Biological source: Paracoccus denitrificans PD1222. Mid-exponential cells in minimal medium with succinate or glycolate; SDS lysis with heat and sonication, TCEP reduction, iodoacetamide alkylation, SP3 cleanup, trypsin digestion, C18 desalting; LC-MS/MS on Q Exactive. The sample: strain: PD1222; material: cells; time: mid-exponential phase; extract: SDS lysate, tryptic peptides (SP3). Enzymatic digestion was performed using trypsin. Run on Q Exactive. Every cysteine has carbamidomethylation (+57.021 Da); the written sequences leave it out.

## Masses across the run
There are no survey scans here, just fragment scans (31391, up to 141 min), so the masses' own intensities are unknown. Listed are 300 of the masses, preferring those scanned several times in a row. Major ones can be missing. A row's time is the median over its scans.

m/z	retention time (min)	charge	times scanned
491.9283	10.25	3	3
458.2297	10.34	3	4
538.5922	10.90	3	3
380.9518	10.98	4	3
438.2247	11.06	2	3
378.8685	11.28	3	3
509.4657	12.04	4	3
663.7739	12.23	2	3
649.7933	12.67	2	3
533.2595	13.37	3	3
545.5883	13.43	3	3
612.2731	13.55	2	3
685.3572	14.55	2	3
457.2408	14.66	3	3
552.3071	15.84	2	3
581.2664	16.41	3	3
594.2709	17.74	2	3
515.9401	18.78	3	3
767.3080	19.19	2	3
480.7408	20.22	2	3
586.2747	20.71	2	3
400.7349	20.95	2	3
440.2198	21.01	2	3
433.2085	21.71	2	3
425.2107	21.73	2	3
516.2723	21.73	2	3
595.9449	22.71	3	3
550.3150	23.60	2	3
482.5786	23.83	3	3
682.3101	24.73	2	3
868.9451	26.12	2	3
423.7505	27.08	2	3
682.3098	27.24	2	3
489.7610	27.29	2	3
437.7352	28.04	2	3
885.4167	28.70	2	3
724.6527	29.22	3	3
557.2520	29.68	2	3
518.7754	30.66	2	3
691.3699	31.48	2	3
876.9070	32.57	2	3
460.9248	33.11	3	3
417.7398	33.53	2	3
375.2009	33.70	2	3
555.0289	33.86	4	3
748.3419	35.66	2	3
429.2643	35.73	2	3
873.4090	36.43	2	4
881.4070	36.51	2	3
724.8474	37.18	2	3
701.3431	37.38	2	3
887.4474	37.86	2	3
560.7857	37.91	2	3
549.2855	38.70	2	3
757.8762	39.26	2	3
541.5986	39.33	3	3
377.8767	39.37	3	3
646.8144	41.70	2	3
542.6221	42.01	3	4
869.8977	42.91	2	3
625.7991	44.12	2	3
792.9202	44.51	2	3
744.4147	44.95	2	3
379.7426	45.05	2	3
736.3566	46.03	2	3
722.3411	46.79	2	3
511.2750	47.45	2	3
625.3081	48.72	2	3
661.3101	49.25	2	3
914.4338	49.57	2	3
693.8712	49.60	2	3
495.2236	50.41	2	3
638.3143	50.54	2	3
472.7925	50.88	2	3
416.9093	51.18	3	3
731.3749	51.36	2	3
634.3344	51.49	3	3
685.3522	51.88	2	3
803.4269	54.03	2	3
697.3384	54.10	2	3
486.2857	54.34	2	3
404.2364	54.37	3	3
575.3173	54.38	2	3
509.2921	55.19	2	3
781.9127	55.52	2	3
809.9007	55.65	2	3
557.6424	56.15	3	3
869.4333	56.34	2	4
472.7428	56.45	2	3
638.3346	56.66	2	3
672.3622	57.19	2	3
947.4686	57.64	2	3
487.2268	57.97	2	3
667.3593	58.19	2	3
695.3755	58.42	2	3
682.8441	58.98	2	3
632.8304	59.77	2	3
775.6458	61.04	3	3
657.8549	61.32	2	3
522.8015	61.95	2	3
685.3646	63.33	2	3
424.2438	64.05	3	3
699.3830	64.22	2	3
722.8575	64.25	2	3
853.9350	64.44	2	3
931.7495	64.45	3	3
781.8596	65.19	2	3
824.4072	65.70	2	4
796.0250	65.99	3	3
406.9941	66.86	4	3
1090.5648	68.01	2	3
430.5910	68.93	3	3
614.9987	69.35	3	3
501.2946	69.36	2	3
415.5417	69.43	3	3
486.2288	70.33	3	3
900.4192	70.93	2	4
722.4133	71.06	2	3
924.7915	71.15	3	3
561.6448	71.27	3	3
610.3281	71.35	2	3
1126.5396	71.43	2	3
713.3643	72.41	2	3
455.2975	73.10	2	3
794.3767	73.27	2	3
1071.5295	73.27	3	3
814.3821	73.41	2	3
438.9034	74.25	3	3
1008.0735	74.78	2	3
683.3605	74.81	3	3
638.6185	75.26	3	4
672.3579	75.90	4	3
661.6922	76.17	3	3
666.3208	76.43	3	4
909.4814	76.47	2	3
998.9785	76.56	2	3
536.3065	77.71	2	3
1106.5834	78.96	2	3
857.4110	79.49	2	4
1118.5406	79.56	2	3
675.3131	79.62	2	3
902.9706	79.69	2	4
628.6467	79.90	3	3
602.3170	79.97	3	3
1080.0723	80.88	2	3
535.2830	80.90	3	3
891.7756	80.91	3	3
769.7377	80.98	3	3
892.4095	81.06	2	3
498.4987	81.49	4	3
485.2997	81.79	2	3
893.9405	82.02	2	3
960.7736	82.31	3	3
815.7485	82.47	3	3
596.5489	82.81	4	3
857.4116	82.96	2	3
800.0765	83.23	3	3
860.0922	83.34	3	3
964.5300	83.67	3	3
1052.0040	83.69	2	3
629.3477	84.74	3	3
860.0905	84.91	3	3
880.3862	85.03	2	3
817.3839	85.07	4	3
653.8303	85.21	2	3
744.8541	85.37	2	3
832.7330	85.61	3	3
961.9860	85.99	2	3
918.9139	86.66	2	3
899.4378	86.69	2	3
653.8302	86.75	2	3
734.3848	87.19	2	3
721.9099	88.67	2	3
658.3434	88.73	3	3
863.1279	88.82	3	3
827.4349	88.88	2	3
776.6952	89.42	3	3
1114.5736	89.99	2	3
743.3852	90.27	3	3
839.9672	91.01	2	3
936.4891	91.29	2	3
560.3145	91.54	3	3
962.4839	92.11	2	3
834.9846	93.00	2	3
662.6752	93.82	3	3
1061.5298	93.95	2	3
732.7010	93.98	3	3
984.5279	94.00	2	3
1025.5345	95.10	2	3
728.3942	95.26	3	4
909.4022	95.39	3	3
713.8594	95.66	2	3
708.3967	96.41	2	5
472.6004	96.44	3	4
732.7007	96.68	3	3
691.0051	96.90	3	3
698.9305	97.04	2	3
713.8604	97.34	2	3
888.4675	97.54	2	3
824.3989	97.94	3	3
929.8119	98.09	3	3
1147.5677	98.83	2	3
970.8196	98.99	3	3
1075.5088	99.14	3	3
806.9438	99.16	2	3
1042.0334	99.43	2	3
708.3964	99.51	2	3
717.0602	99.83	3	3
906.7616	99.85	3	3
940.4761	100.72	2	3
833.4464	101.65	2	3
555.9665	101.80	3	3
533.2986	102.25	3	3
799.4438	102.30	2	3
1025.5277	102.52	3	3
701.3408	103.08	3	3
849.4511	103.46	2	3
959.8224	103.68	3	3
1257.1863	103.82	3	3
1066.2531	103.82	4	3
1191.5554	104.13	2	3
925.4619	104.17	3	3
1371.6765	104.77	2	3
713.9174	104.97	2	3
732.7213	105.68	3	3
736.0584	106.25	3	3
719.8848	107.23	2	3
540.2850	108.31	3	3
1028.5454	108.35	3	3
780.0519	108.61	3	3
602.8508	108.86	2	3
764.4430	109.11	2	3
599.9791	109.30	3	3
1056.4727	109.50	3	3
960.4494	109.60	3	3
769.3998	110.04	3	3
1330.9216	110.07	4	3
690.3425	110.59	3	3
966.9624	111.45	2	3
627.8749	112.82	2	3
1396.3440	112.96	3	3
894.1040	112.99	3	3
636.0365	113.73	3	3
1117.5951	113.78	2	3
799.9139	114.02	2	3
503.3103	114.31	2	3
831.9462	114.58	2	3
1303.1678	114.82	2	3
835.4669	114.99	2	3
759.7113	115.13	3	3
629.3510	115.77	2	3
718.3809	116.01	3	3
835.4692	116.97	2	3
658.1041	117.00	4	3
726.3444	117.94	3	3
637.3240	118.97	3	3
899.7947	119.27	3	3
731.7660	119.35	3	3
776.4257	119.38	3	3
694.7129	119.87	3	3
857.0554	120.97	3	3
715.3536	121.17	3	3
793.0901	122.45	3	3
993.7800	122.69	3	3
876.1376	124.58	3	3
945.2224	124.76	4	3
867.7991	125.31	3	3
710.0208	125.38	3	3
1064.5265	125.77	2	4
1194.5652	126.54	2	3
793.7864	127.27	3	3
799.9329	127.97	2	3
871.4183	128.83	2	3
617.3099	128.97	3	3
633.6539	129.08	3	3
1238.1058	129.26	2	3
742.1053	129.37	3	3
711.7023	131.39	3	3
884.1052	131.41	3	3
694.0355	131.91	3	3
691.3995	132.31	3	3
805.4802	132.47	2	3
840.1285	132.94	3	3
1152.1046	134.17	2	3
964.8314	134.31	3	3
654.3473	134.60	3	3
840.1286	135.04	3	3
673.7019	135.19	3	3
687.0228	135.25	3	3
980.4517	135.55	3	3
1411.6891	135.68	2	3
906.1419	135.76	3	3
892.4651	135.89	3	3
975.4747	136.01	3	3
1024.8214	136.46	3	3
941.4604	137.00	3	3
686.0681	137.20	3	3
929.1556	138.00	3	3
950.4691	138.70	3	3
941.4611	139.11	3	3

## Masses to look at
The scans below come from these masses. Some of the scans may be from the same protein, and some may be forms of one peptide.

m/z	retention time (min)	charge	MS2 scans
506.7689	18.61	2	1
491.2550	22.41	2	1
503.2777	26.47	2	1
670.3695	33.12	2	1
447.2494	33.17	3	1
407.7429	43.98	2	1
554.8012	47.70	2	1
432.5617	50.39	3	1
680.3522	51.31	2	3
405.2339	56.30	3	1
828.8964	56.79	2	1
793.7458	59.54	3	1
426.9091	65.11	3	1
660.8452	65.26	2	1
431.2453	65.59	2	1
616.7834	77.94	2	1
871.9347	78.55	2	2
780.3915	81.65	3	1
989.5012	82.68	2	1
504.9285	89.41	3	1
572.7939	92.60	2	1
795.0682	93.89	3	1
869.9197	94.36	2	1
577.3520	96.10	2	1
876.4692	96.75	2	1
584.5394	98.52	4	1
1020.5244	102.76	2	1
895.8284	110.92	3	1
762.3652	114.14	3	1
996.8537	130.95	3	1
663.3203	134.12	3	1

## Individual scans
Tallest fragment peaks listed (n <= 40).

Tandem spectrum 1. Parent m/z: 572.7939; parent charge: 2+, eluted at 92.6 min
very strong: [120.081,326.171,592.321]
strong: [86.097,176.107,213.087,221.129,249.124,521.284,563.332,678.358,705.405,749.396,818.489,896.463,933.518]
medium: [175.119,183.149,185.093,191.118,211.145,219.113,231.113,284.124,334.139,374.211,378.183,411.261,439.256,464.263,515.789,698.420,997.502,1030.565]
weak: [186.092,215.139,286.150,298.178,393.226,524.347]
Proposed sequence: FTFADVAAFR [secure]
What each peak is: imm F = 120.081, y1 = 175.119, internal FA-28 = 191.118, internal FA = 219.113, a2 = 221.129, b2-18 = 231.113, b2 = 249.124, internal FAD = 334.139, b3-18 = 378.183, y3 = 393.226, y4 = 464.263, y5 = 563.332, y6 = 678.358, y7 = 749.396, y8 = 896.463
Another precursor seems to contribute: LPDLIAFAQR (2+, m/z 572.33): b2 = 211.145, b3 = 326.171, b4 = 439.256, y4 = 521.284, y5 = 592.321, y6 = 705.405, y7 = 818.489, y8 = 933.518, y9 = 1030.565

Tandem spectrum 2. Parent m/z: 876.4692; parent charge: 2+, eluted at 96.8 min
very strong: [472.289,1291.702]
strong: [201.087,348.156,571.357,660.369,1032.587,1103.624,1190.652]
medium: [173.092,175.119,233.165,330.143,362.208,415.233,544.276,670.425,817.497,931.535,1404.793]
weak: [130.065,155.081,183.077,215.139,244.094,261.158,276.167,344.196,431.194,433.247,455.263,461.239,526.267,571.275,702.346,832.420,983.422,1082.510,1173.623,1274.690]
Proposed sequence: EAFITSATNFVVPVTR [secure]
What each peak is: a2 = 173.092, y1 = 175.119, b2-18 = 183.077, b2 = 201.087, internal IT = 215.139, internal FI-28 = 233.165, internal FI = 261.158, y2 = 276.167, b3-18 = 330.143, internal FIT-18 = 344.196, b3 = 348.156, internal FIT = 362.208, a4 = 433.247, y4-17 = 455.263, b4 = 461.239, y4 = 472.289, b5-18 = 544.276, y5 = 571.357, y6 = 670.425, b7-18 = 702.346, y7 = 817.497, y8 = 931.535, y9 = 1032.587, b10 = 1082.510, y10 = 1103.624, y11-17 = 1173.623, y11 = 1190.652, y12 = 1291.702, y13 = 1404.793

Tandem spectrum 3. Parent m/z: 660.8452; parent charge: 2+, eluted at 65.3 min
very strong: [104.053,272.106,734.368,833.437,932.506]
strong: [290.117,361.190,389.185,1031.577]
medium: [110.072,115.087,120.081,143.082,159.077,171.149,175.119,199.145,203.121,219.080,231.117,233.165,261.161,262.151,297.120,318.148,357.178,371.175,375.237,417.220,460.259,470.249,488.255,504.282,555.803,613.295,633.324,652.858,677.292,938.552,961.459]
Proposed sequence: ASMVVVTEELSR [secure]
What each peak is: imm M = 104.053, b2 = 159.077, internal VV-28 = 171.149, y1 = 175.119, internal VV = 199.145, internal MV-28 = 203.121, internal SM = 219.080, internal MV = 231.117, y2 = 262.151, b3-18 = 272.106, b3 = 290.117, internal SMV = 318.148, a4 = 361.190, b4-18 = 371.175, y3 = 375.237, b4 = 389.185, y7^2+ = 417.220, a5 = 460.259, b5-18 = 470.249, b5 = 488.255, y4 = 504.282, y5 = 633.324, y6 = 734.368, y7 = 833.437, y8 = 932.506, y9 = 1031.577

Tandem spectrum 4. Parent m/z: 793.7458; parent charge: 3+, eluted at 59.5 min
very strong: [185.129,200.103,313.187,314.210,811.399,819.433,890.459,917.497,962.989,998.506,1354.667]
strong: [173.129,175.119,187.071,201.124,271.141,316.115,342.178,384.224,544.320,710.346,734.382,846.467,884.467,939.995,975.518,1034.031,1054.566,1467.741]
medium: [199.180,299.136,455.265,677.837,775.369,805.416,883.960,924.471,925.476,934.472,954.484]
Proposed sequence: IAQAAGTEGILGNEHASGTEIIAR [secure]
What each peak is: y1 = 175.119, b2 = 185.129, internal EG = 187.071, internal AQ = 200.103, internal AQA = 271.141, b3 = 313.187, internal AQAA = 342.178, b4 = 384.224, b5 = 455.265, y13^2+ = 677.837, y14^2+ = 734.382, y16^2+ = 819.433, y8 = 846.467, y17^2+ = 883.960, y9 = 917.497, y18-18^2+ = 925.476, y18^2+ = 934.472, y19-17^2+ = 954.484, y19^2+ = 962.989, y20^2+ = 998.506, y21^2+ = 1034.031, y10 = 1054.566, y13 = 1354.667, y14 = 1467.741

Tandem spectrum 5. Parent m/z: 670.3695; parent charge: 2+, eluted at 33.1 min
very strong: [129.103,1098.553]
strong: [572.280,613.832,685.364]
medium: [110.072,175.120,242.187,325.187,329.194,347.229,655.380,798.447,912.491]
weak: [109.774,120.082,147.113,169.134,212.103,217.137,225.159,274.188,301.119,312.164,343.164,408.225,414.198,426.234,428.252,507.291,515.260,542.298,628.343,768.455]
Proposed sequence: IKGENLLGGEPGR [secure]
What each peak is: y1 = 175.120, b2-17 = 225.159, b2 = 242.187, y3-17 = 312.164, y3 = 329.194, internal GENL = 414.198, b4 = 428.252, y5 = 515.260, b5 = 542.298, y6 = 572.280, y12^2+ = 613.832, b6 = 655.380, y7 = 685.364, b7 = 768.455, y8 = 798.447, y9 = 912.491, y11 = 1098.553

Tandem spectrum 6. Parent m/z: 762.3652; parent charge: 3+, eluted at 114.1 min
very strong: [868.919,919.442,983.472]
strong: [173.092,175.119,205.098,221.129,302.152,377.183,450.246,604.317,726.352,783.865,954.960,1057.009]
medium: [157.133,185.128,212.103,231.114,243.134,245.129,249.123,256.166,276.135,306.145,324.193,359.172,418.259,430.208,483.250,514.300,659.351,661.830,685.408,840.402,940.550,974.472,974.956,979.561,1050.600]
Proposed sequence: ATFGATGLDEDLEMIRDQFR [secure]
What each peak is: b2 = 173.092, y1 = 175.119, internal FG = 205.098, internal TF-28 = 221.129, internal TF-18 = 231.114, internal LE = 243.134, internal TF = 249.123, internal QF = 276.135, b3-18 = 302.152, internal TFG = 306.145, b4-18 = 359.172, b4 = 377.183, b5-18 = 430.208, y3 = 450.246, y7^2+ = 483.250, y9^2+ = 604.317, y10^2+ = 661.830, y11^2+ = 726.352, y12^2+ = 783.865, y13^2+ = 840.402, y14^2+ = 868.919, y15^2+ = 919.442, y16^2+ = 954.960, y17-18^2+ = 974.472, y17-17^2+ = 974.956, y17^2+ = 983.472, y18^2+ = 1057.009

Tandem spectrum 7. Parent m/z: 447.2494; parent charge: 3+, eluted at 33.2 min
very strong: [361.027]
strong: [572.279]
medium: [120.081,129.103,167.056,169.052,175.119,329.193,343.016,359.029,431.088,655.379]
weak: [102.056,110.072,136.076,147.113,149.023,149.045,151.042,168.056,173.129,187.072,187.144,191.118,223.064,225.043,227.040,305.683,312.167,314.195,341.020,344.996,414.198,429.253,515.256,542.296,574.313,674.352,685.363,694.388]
Same neutral mass as scan 5, at another charge and at about the same time. Shared peaks include scan 5's b5, b6, y1, y3, y5, y6 and y7.
Proposed sequence: IKGENLLGGEPGR [secure]
What each peak is: imm E = 102.056, y1 = 175.119, y3-17 = 312.167, y3 = 329.193, internal GENL = 414.198, y5 = 515.256, b5 = 542.296, y6 = 572.279, b12-18^2+ = 574.313, b6 = 655.379, y7 = 685.363

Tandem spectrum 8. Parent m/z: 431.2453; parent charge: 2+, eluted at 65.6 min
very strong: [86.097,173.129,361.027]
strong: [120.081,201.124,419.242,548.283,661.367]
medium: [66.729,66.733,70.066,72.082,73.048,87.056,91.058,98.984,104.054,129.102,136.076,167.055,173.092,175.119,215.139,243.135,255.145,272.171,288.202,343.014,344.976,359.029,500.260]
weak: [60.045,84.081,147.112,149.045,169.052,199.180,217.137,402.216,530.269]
Proposed sequence: SLIEFPR [secure]
What each peak is: a1 = 60.045, imm P = 70.066, imm L/I = 86.097, imm F = 120.081, a2 = 173.129, y1 = 175.119, b2 = 201.124, internal IE-28 = 215.139, internal IE = 243.135, y2-17 = 255.145, y2 = 272.171, y3-17 = 402.216, y3 = 419.242, y4-18 = 530.269, y4 = 548.283, y5 = 661.367

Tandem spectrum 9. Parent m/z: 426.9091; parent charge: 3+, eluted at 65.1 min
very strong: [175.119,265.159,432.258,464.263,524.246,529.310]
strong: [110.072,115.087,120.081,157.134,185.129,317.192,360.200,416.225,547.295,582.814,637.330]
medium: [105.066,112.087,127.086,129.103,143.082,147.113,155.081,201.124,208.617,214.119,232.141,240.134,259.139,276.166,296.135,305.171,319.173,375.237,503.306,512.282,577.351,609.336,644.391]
Proposed sequence: DLSHALLPGVTR [secure]
What each peak is: imm H = 110.072, imm R-17 = 112.087, internal PG-28 = 127.086, internal PG = 155.081, internal AL-28 = 157.134, y1 = 175.119, internal AL = 185.129, a2 = 201.124, y2-17 = 259.139, y5^2+ = 265.159, y2 = 276.166, internal SHA = 296.135, b6^2+ = 319.173, y3 = 375.237, y4 = 432.258, y5-17 = 512.282, b5 = 524.246, y5 = 529.310, a6 = 609.336, b6 = 637.330

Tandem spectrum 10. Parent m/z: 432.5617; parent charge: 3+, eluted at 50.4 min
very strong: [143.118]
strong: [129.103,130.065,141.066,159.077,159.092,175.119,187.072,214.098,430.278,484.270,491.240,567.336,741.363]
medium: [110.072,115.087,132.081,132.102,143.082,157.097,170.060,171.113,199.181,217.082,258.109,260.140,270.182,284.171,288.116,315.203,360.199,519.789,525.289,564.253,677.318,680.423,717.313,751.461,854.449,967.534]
Proposed sequence: ADAASEALHAALR [secure]
What each peak is: imm H = 110.072, a2 = 159.077, y1 = 175.119, b2 = 187.072, b3 = 258.109, y5^2+ = 284.171, y4 = 430.278, y9^2+ = 484.270, y10^2+ = 519.789, y5 = 567.336, y6 = 680.423, y7 = 751.461, y9 = 967.534

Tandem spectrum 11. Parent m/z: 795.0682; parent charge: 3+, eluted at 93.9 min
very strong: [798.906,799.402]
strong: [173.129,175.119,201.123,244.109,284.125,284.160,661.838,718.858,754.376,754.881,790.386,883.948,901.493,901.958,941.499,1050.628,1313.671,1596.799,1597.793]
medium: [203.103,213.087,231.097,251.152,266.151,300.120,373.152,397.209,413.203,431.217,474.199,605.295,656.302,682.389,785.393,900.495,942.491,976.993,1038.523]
Proposed sequence: ISTEWGLPADCLVRPYHLNAA [probable]
What each peak is: a2 = 173.129, b2 = 201.123, internal TE-28 = 203.103, internal TE-18 = 213.087, internal TE = 231.097, internal WG = 244.109, internal HL = 251.152, internal PAD = 284.125, b3-18 = 284.160, internal EWG = 373.152, internal LPAD = 397.209, b4-18 = 413.203, b4 = 431.217, internal TEWG = 474.199, b6-18 = 656.302, y7 = 785.393, y14-17^2+ = 790.386, y14^2+ = 798.906, y14^2+ M+1 = 799.402, y16^2+ = 883.948, y8 = 941.499, y17^2+ = 976.993, y11 = 1313.671, y14 = 1596.799, y14 M+1 = 1597.793

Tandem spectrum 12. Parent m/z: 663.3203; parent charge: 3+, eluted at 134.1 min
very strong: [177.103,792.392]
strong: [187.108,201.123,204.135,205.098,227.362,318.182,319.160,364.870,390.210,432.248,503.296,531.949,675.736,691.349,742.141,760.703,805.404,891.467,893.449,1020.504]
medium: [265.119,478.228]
Proposed sequence: GFLMADGIYEVTCVLDGK [secure]
What each peak is: a2 = 177.103, y2-17 = 187.108, internal VT = 201.123, y2 = 204.135, b2 = 205.098, b3 = 318.182, y3 = 319.160, y4 = 432.248, y6 = 691.349, y7 = 792.392, b8 = 805.404, y8 = 891.467, y9 = 1020.504

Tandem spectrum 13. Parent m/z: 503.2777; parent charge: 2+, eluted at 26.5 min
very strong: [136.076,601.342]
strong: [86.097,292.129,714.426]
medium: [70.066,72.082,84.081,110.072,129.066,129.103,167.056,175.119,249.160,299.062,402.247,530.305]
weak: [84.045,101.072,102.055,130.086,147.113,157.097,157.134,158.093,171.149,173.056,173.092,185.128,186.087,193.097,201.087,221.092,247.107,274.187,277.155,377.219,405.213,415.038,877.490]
Proposed sequence: AGYLAQQVR [secure]
What each peak is: imm V = 72.082, imm Q-17 = 84.045, imm L/I = 86.097, a2 = 101.072, b2 = 129.066, imm Y = 136.076, internal LA-28 = 157.134, y1-17 = 158.093, y1 = 175.119, internal LA = 185.128, internal GY-28 = 193.097, internal GY = 221.092, internal YL-28 = 249.160, y2 = 274.187, internal YL = 277.155, b3 = 292.129, a4 = 377.219, y3 = 402.247, b4 = 405.213, y4 = 530.305, y5 = 601.342, y6 = 714.426, y7 = 877.490

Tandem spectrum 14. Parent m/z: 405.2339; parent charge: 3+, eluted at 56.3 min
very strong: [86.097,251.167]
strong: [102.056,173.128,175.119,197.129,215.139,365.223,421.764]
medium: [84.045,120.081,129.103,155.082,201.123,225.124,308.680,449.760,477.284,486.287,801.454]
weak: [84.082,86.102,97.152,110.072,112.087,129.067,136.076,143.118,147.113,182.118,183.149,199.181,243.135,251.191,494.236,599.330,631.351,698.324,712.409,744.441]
Proposed sequence: ELEIIDGIRR [secure]
What each peak is: imm E-18 = 84.045, imm L/I = 86.097, a1 = 102.056, imm R-17 = 112.087, y1 = 175.119, a2 = 215.139, b2-18 = 225.124, b2 = 243.135, y4^2+ = 251.167, y5^2+ = 308.680, y6^2+ = 365.223, y7^2+ = 421.764, y8-18^2+ = 477.284, y8^2+ = 486.287, y5-17 = 599.330, y6-17 = 712.409

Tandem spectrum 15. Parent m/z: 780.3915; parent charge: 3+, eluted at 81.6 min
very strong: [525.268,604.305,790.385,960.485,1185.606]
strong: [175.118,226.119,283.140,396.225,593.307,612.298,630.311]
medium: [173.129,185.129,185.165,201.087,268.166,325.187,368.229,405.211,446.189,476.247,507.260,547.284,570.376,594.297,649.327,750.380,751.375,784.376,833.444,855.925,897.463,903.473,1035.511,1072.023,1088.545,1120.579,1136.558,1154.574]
Proposed sequence: LASGETAPGLGAEPQGLWGAATER [secure]
What each peak is: y1 = 175.118, b2 = 185.129, internal AE = 201.087, internal PQ = 226.119, internal PGL = 268.166, internal PQG = 283.140, internal PGLG = 325.187, internal PQGL = 396.225, y3 = 405.211, y4 = 476.247, internal PGLGAE = 525.268, y5 = 547.284, y11^2+ = 593.307, y6 = 604.305, b7-18 = 612.298, b7 = 630.311, b9 = 784.376, y7 = 790.385, b10 = 897.463, y8 = 903.473, y9 = 960.485, y10 = 1088.545, b13-18 = 1136.558, b13 = 1154.574, y11 = 1185.606

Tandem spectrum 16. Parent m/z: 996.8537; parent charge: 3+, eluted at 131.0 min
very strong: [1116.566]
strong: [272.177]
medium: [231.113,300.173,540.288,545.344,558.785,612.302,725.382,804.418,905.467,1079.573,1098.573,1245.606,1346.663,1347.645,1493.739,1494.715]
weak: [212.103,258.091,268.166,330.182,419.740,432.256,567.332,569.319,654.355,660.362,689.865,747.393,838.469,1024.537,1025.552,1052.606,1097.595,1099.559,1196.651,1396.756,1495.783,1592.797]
Proposed sequence: WLPGLASGEILSTAVFTEPNTGSDLGSLR [secure]
What each peak is: internal PN = 212.103, internal LPG = 268.166, a2 = 272.177, b2 = 300.173, y4 = 432.256, y5 = 545.344, y11^2+ = 558.785, b5 = 567.332, y6 = 660.362, y7 = 747.393, y8 = 804.418, y9 = 905.467, b10 = 1024.537, y11-18 = 1098.573, y11-17 = 1099.559, y11 = 1116.566, y12 = 1245.606, y13 = 1346.663, b14 = 1396.756, y14 = 1493.739, y15 = 1592.797

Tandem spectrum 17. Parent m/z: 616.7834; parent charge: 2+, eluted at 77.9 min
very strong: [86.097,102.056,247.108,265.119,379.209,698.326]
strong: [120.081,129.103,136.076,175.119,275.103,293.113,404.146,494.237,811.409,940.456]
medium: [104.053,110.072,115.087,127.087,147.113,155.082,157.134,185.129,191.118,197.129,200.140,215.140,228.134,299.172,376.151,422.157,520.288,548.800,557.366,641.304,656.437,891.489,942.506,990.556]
Proposed sequence: EYELGFDGFR [secure]
What each peak is: imm L/I = 86.097, a1 = 102.056, imm F = 120.081, imm Y = 136.076, y1 = 175.119, a2 = 265.119, b2-18 = 275.103, b2 = 293.113, y3 = 379.209, b3-18 = 404.146, b3 = 422.157, y4 = 494.237, y5 = 641.304, y6 = 698.326, y7 = 811.409, y8 = 940.456

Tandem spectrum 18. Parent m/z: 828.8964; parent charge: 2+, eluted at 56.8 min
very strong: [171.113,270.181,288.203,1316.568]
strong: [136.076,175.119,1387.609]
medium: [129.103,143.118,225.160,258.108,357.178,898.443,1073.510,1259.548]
Proposed sequence: VAVAGGGCSGFQYDIR [probable]
What each peak is: imm Y = 136.076, a2 = 143.118, b2 = 171.113, y1 = 175.119, b3 = 270.181, y2 = 288.203, y7 = 898.443, y11 = 1259.548, y12 = 1316.568, y13 = 1387.609

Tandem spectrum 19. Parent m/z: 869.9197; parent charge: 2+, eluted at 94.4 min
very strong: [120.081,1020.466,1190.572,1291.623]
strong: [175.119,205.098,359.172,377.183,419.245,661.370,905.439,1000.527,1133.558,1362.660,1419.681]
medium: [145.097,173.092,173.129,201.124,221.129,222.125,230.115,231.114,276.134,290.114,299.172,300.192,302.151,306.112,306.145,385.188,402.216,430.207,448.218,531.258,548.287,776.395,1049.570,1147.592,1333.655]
Compared with scan 6, this peptide measures about 546.25 Da lighter. The peaks in common include scan 6's b2, b4 and y1.
Proposed sequence: ATFGATGLDEDLEMIR [secure]
What each peak is: imm F = 120.081, a2 = 145.097, b2 = 173.092, y1 = 175.119, internal FG = 205.098, internal GAT = 230.115, internal FGA = 276.134, b3-18 = 302.151, internal TFG = 306.145, b4-18 = 359.172, b4 = 377.183, y3-17 = 402.216, y3 = 419.245, b5-18 = 430.207, b5 = 448.218, b6-18 = 531.258, y4 = 548.287, y5 = 661.370, y6 = 776.395, y7 = 905.439, y8 = 1020.466, y9 = 1133.558, y10 = 1190.572, y11 = 1291.623, y12 = 1362.660, y13 = 1419.681

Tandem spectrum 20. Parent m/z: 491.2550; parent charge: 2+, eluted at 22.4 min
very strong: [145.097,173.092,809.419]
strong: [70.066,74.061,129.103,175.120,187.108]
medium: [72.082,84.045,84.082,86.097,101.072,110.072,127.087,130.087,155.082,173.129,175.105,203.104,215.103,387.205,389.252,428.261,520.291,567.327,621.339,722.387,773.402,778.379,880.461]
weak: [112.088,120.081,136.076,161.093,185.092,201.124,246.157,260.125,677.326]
Proposed sequence: TASTTMTIR [secure]
What each peak is: a1 = 74.061, imm L/I = 86.097, imm R-17 = 112.088, a2 = 145.097, b2-18 = 155.082, b2 = 173.092, y1 = 175.120, internal TT-18 = 185.092, internal TT = 203.104, b3 = 260.125, y3 = 389.252, y4 = 520.291, y5 = 621.339, y6 = 722.387, y7 = 809.419, y8 = 880.461

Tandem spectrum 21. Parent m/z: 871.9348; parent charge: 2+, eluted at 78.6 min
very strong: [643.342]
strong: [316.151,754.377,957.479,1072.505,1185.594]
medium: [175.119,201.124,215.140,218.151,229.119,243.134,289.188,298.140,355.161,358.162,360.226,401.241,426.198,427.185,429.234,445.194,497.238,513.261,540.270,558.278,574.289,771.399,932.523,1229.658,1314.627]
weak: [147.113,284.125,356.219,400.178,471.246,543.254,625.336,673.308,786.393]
Proposed sequence: LSDLELDWQPGEAAAK [secure]
What each peak is: y1 = 147.113, b2 = 201.124, internal LE-28 = 215.140, y2 = 218.151, internal DL = 229.119, internal LE = 243.134, internal PGE = 284.125, y3 = 289.188, b3-18 = 298.140, b3 = 316.151, internal PGEA = 355.161, internal LEL = 356.219, internal DLE = 358.162, y4 = 360.226, a4 = 401.241, internal PGEAA = 426.198, b4 = 429.234, internal SDLE = 445.194, internal DLEL = 471.246, internal PGEAAA = 497.238, b5-18 = 540.270, internal LDWQ = 543.254, b5 = 558.278, y7-18 = 625.336, y7 = 643.342, y8-17 = 754.377, y8 = 771.399, b7 = 786.393, y9 = 957.479, y10 = 1072.505, y11 = 1185.594, y12 = 1314.627

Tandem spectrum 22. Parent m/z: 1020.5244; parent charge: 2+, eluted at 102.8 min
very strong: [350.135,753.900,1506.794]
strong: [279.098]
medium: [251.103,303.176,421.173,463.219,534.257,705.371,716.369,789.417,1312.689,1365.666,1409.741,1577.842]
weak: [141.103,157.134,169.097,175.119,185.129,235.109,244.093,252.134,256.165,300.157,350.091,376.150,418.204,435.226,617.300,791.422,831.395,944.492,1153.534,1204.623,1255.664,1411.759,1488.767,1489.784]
Proposed sequence: DYAIAPPGPTLLDVAQDAGR [secure]
What each peak is: internal AP-28 = 141.103, internal AI-28 = 157.134, internal AP = 169.097, y1 = 175.119, internal AI = 185.129, internal YA = 235.109, internal QD = 244.093, a2 = 251.103, internal PPG = 252.134, internal AIA = 256.165, b2 = 279.098, y3 = 303.176, b3 = 350.135, y4 = 418.204, a4 = 435.226, b4 = 463.219, b5 = 534.257, y6 = 617.300, y14^2+ = 705.371, y7 = 716.369, y15^2+ = 753.900, y16^2+ = 789.417, y8 = 831.395, y12 = 1255.664, y13 = 1312.689, y14 = 1409.741, y15 = 1506.794, y16 = 1577.842

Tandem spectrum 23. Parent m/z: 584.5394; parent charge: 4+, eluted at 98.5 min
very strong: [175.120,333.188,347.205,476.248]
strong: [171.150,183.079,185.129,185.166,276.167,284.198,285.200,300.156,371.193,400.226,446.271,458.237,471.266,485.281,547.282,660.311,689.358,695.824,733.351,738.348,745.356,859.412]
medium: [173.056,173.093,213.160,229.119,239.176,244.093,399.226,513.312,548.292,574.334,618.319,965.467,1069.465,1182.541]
Proposed sequence: VVSHEDAMAEIHAVIDAAEATR [secure]
What each peak is: a2 = 171.150, internal AT = 173.093, y1 = 175.120, internal VI-28 = 185.166, internal VI = 213.160, internal ID = 229.119, y2 = 276.167, internal AVI = 284.198, internal IDA = 300.156, y3 = 347.205, internal IDAA = 371.193, internal AVID = 399.226, y4-18 = 458.237, y4 = 476.248, y5 = 547.282, y6 = 618.319, b12^2+ = 660.311, y13-18^2+ = 689.358, b13^2+ = 695.824, y7 = 733.351, b7 = 738.348, b14^2+ = 745.356, b16^2+ = 859.412, b10 = 1069.465, b11 = 1182.541

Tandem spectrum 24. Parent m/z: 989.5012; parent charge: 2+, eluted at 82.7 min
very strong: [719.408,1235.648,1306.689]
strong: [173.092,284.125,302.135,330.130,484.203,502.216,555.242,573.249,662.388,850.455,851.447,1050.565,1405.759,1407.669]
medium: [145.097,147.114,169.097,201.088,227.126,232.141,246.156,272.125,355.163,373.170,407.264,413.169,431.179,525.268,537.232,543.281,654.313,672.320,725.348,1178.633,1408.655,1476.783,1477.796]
Proposed sequence: TAEEAAVAGQSIMGPGTFIK [secure]
What each peak is: a2 = 145.097, y1 = 147.114, b2 = 173.092, internal AE = 201.088, internal EAA = 272.125, b3-18 = 284.125, b3 = 302.135, internal AEE = 330.130, y3 = 407.264, b4-18 = 413.169, b4 = 431.179, b5-18 = 484.203, b5 = 502.216, b6-18 = 555.242, b6 = 573.249, b7-18 = 654.313, y6 = 662.388, b7 = 672.320, y7 = 719.408, b8-18 = 725.348, y8 = 850.455, y10 = 1050.565, y11 = 1178.633, y12 = 1235.648, y13 = 1306.689, y14 = 1405.759, y15 = 1476.783, y15 M+1 = 1477.796

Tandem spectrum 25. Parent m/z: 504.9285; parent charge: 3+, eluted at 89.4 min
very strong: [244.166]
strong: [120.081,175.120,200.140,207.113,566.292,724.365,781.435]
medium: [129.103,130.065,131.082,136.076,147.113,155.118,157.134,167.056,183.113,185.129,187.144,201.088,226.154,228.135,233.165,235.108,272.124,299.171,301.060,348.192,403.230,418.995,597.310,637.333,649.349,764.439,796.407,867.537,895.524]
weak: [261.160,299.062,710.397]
Proposed sequence: SFLAAEAVSAYVER [secure]
What each peak is: imm F = 120.081, imm Y = 136.076, y1 = 175.120, a2 = 207.113, b2 = 235.108, internal AAE = 272.124, b3 = 348.192, y3 = 403.230, y4 = 566.292, y5 = 637.333, y6 = 724.365

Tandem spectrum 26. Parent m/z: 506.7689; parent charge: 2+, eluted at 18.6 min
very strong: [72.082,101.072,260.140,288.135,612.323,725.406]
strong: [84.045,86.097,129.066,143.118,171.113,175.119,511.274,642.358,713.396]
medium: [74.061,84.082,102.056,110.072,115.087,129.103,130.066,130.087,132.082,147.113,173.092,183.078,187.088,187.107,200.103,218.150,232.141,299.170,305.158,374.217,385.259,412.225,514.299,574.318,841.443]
Proposed sequence: TWITHAQR [secure]
What each peak is: a1 = 74.061, imm Q-17 = 84.045, imm L/I = 86.097, imm Q = 101.072, imm H = 110.072, y1 = 175.119, a2 = 260.140, b2 = 288.135, y3 = 374.217, y4 = 511.274, y5 = 612.323, y6 = 725.406
Another precursor seems to contribute: VAQAGAEPLR (2+, m/z 506.28): b2 = 171.113, b3 = 299.170, y3 = 385.259, y4 = 514.299, y6 = 642.358, y7 = 713.396

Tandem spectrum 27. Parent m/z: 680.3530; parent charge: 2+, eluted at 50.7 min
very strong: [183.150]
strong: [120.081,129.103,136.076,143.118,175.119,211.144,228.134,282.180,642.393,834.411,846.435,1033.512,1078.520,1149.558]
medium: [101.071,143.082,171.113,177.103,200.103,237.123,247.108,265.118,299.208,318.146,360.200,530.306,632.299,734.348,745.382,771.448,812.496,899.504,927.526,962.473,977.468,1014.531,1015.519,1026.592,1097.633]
Proposed sequence: AVGVAQSAAEIGMR [probable]
What each peak is: imm Q = 101.071, a2 = 143.118, b2 = 171.113, y1 = 175.119, b3 = 228.134, y8 = 834.411, y9 = 962.473, y10 = 1033.512
Another precursor seems to contribute: PIATMTLEAQER (2+, m/z 680.35): b2 = 211.144, b3 = 282.180, y5 = 632.299, y6 = 745.382, y7 = 846.435, y8 = 977.468, y9 = 1078.520, y10 = 1149.558

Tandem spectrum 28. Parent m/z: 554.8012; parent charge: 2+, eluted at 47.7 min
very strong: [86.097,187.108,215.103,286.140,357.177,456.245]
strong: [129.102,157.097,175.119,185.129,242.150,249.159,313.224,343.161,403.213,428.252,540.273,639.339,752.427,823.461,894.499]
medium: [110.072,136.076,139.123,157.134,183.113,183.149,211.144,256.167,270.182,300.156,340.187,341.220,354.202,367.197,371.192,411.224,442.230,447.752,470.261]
Proposed sequence: DVAALVHPMR [secure]
What each peak is: imm L/I = 86.097, imm H = 110.072, internal AL-28 = 157.134, y1 = 175.119, internal AL = 185.129, a2 = 187.108, b2 = 215.103, internal VAA = 242.150, internal AAL = 256.167, b3 = 286.140, b4 = 357.177, y3 = 403.213, y8^2+ = 447.752, b5 = 470.261, y4 = 540.273, y5 = 639.339, y6 = 752.427, y7 = 823.461, y8 = 894.499

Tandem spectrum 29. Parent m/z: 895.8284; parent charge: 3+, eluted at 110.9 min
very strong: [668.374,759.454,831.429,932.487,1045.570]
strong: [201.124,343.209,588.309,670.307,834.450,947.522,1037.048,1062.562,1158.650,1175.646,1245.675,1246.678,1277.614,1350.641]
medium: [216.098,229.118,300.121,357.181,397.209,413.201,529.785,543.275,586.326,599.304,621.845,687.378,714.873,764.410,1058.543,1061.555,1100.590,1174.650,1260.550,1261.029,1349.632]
Proposed sequence: HPIGAVAIPSDLAGEVLITYPVEPAR [probable]
What each peak is: internal DL-28 = 201.124, internal DL = 229.118, internal PSD = 300.121, y3 = 343.209, internal VEPA = 397.209, internal IPSD = 413.201, b11^2+ = 529.785, b12^2+ = 586.326, b13^2+ = 621.845, y6 = 668.374, b15^2+ = 714.873, b8 = 759.454, b16^2+ = 764.410, y7 = 831.429, y8 = 932.487, y9 = 1045.570, b11 = 1058.543, y10 = 1158.650

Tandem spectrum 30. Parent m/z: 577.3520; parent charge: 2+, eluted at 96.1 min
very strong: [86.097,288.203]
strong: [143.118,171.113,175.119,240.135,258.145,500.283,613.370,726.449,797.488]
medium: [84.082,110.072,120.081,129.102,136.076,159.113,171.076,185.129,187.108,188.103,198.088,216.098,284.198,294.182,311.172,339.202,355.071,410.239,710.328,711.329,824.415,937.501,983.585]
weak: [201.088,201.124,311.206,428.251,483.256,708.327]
Proposed sequence: GISVALLPDLR [secure]
What each peak is: imm L/I = 86.097, a2 = 143.118, internal SV-28 = 159.113, b2 = 171.113, y1 = 175.119, internal AL = 185.129, internal SV = 187.108, internal IS = 201.124, b3-18 = 240.135, b3 = 258.145, internal VAL = 284.198, y2 = 288.203, b4-18 = 339.202, b5-18 = 410.239, b5 = 428.251, y4-17 = 483.256, y4 = 500.283, y5 = 613.370, y6 = 726.449, y7 = 797.488, y9 = 983.585

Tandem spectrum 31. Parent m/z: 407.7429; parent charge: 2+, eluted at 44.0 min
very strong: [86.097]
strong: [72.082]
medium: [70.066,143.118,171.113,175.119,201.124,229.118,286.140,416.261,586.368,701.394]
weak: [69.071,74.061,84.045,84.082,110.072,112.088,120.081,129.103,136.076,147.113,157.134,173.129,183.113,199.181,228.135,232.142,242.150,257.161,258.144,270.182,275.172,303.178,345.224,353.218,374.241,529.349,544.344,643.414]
Proposed sequence: DLGALLGR [uncertain]
What each peak is: imm L/I = 86.097, imm R-17 = 112.088, y1 = 175.119, a2 = 201.124, b2 = 229.118, y2 = 232.142, internal LGA = 242.150, a3 = 258.144, b3 = 286.140, y3 = 345.224, y5 = 529.349, y6 = 586.368
Another precursor seems to contribute: GLVGLVQK (2+, m/z 407.26): y1 = 147.113, b2 = 171.113, b3 = 270.182, y2 = 275.172, y3 = 374.241, y5 = 544.344, y6 = 643.414

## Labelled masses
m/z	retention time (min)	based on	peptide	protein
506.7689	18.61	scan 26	TWITHAQR	Acyl-CoA dehydrogenase (A1B5Y0)
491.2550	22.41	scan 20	TASTTMTIR	Transcriptional regulator, CopG family (A1AYB8)
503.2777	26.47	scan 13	AGYLAQQVR	Cation/acetate symporter ActP (A1B9T1)
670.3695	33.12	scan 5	IKGENLLGGEPGR	Acyl-CoA dehydrogenase (A1B5Y0)
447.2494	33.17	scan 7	IKGENLLGGEPGR	Acyl-CoA dehydrogenase (A1B5Y0)
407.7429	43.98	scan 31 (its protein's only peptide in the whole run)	DLGALLGR (uncertain)	SAM-dependent methyltransferase (A0A533I3X3), if the peptide is right (rests on one peptide)
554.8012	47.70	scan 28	DVAALVHPMR	deoB
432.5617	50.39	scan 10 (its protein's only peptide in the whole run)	ADAASEALHAALR	Antifreeze protein, type I (A1BAI6) (rests on one peptide)
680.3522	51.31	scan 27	AVGVAQSAAEIGMR	Acyl-CoA dehydrogenase (A1B5Y0)
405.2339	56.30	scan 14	ELEIIDGIRR	Transcriptional regulator, CopG family (A1AYB8)
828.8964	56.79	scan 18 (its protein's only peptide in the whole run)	VAVAGGGCSGFQYDIR	Iron-sulfur cluster assembly accessory protein (A1B0J5) (rests on one peptide)
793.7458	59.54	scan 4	IAQAAGTEGILGNEHASGTEIIAR	deoB
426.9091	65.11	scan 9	DLSHALLPGVTR	Probable branched-chain-amino-acid aminotransferase (A1B7K2)
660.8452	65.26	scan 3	ASMVVVTEELSR	Acyl-CoA dehydrogenase (A1B5Y0)
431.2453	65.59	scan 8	SLIEFPR	Acyl-CoA dehydrogenase (A1B5Y0)
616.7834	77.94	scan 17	EYELGFDGFR	Acyl-CoA dehydrogenase (A1B5Y0)
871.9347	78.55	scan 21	LSDLELDWQPGEAAAK	Acyl-CoA dehydrogenase (A1B5Y0)
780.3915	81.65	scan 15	LASGETAPGLGAEPQGLWGAATER	deoB
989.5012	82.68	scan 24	TAEEAAVAGQSIMGPGTFIK	Cation/acetate symporter ActP (A1B9T1)
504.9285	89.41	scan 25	SFLAAEAVSAYVER	Transcriptional regulator, CopG family (A1AYB8)
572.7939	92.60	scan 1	FTFADVAAFR	Cation/acetate symporter ActP (A1B9T1)
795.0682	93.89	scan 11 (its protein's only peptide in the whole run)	ISTEWGLPADCLVRPYHLNAA	Transcriptional regulator, XRE family (A1AYN5) (rests on one peptide)
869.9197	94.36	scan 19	ATFGATGLDEDLEMIR	Acyl-CoA dehydrogenase (A1B5Y0)
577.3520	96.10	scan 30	GISVALLPDLR	Probable branched-chain-amino-acid aminotransferase (A1B7K2)
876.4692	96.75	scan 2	EAFITSATNFVVPVTR	Probable branched-chain-amino-acid aminotransferase (A1B7K2)
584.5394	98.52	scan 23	VVSHEDAMAEIHAVIDAAEATR	Transcriptional regulator, CopG family (A1AYB8)
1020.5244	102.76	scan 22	DYAIAPPGPTLLDVAQDAGR	deoB
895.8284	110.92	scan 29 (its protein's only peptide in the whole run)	HPIGAVAIPSDLAGEVLITYPVEPAR	LysR, substrate-binding protein (A1B1R1) (rests on one peptide)
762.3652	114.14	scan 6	ATFGATGLDEDLEMIRDQFR	Acyl-CoA dehydrogenase (A1B5Y0)
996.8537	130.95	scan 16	WLPGLASGEILSTAVFTEPNTGSDLGSLR	Acyl-CoA dehydrogenase (A1B5Y0)
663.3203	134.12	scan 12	GFLMADGIYEVTCVLDGK	Probable branched-chain-amino-acid aminotransferase (A1B7K2)

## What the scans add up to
- Scans 1, 13 and 24: 3 peptides of Cation/acetate symporter ActP (Pden_4211, A1B9T1). These scans cover residues 135-144, 259-278 and 550-558 of its 571 residues.
- Scans 2, 9, 12 and 30: 4 peptides of Probable branched-chain-amino-acid aminotransferase (Pden_3425, A1B7K2). These scans cover residues 25-42, 131-141, 199-210 and 239-254 of its 285 residues.
- Scans 3, 5, 6, 7, 8, 16, 17, 19, 21, 26 and 27: 10 peptides of Acyl-CoA dehydrogenase (Pden_2840, A1B5Y0). These scans cover residues 121-136, 160-179, 230-241, 272-300, 317-324, 380-402, 422-435 and 446-452 of its 551 residues.
- Scans 4, 15, 22 and 28: 4 peptides of Phosphopentomutase (deoB, A1B469). These scans cover residues 63-86, 126-149, 190-199 and 223-242 of its 394 residues.
- Scans 14, 20, 23 and 25: 4 peptides of Transcriptional regulator, CopG family (Pden_0145, A1AYB8). These scans cover residues 2-10, 31-54 and 64-85 of its 89 residues.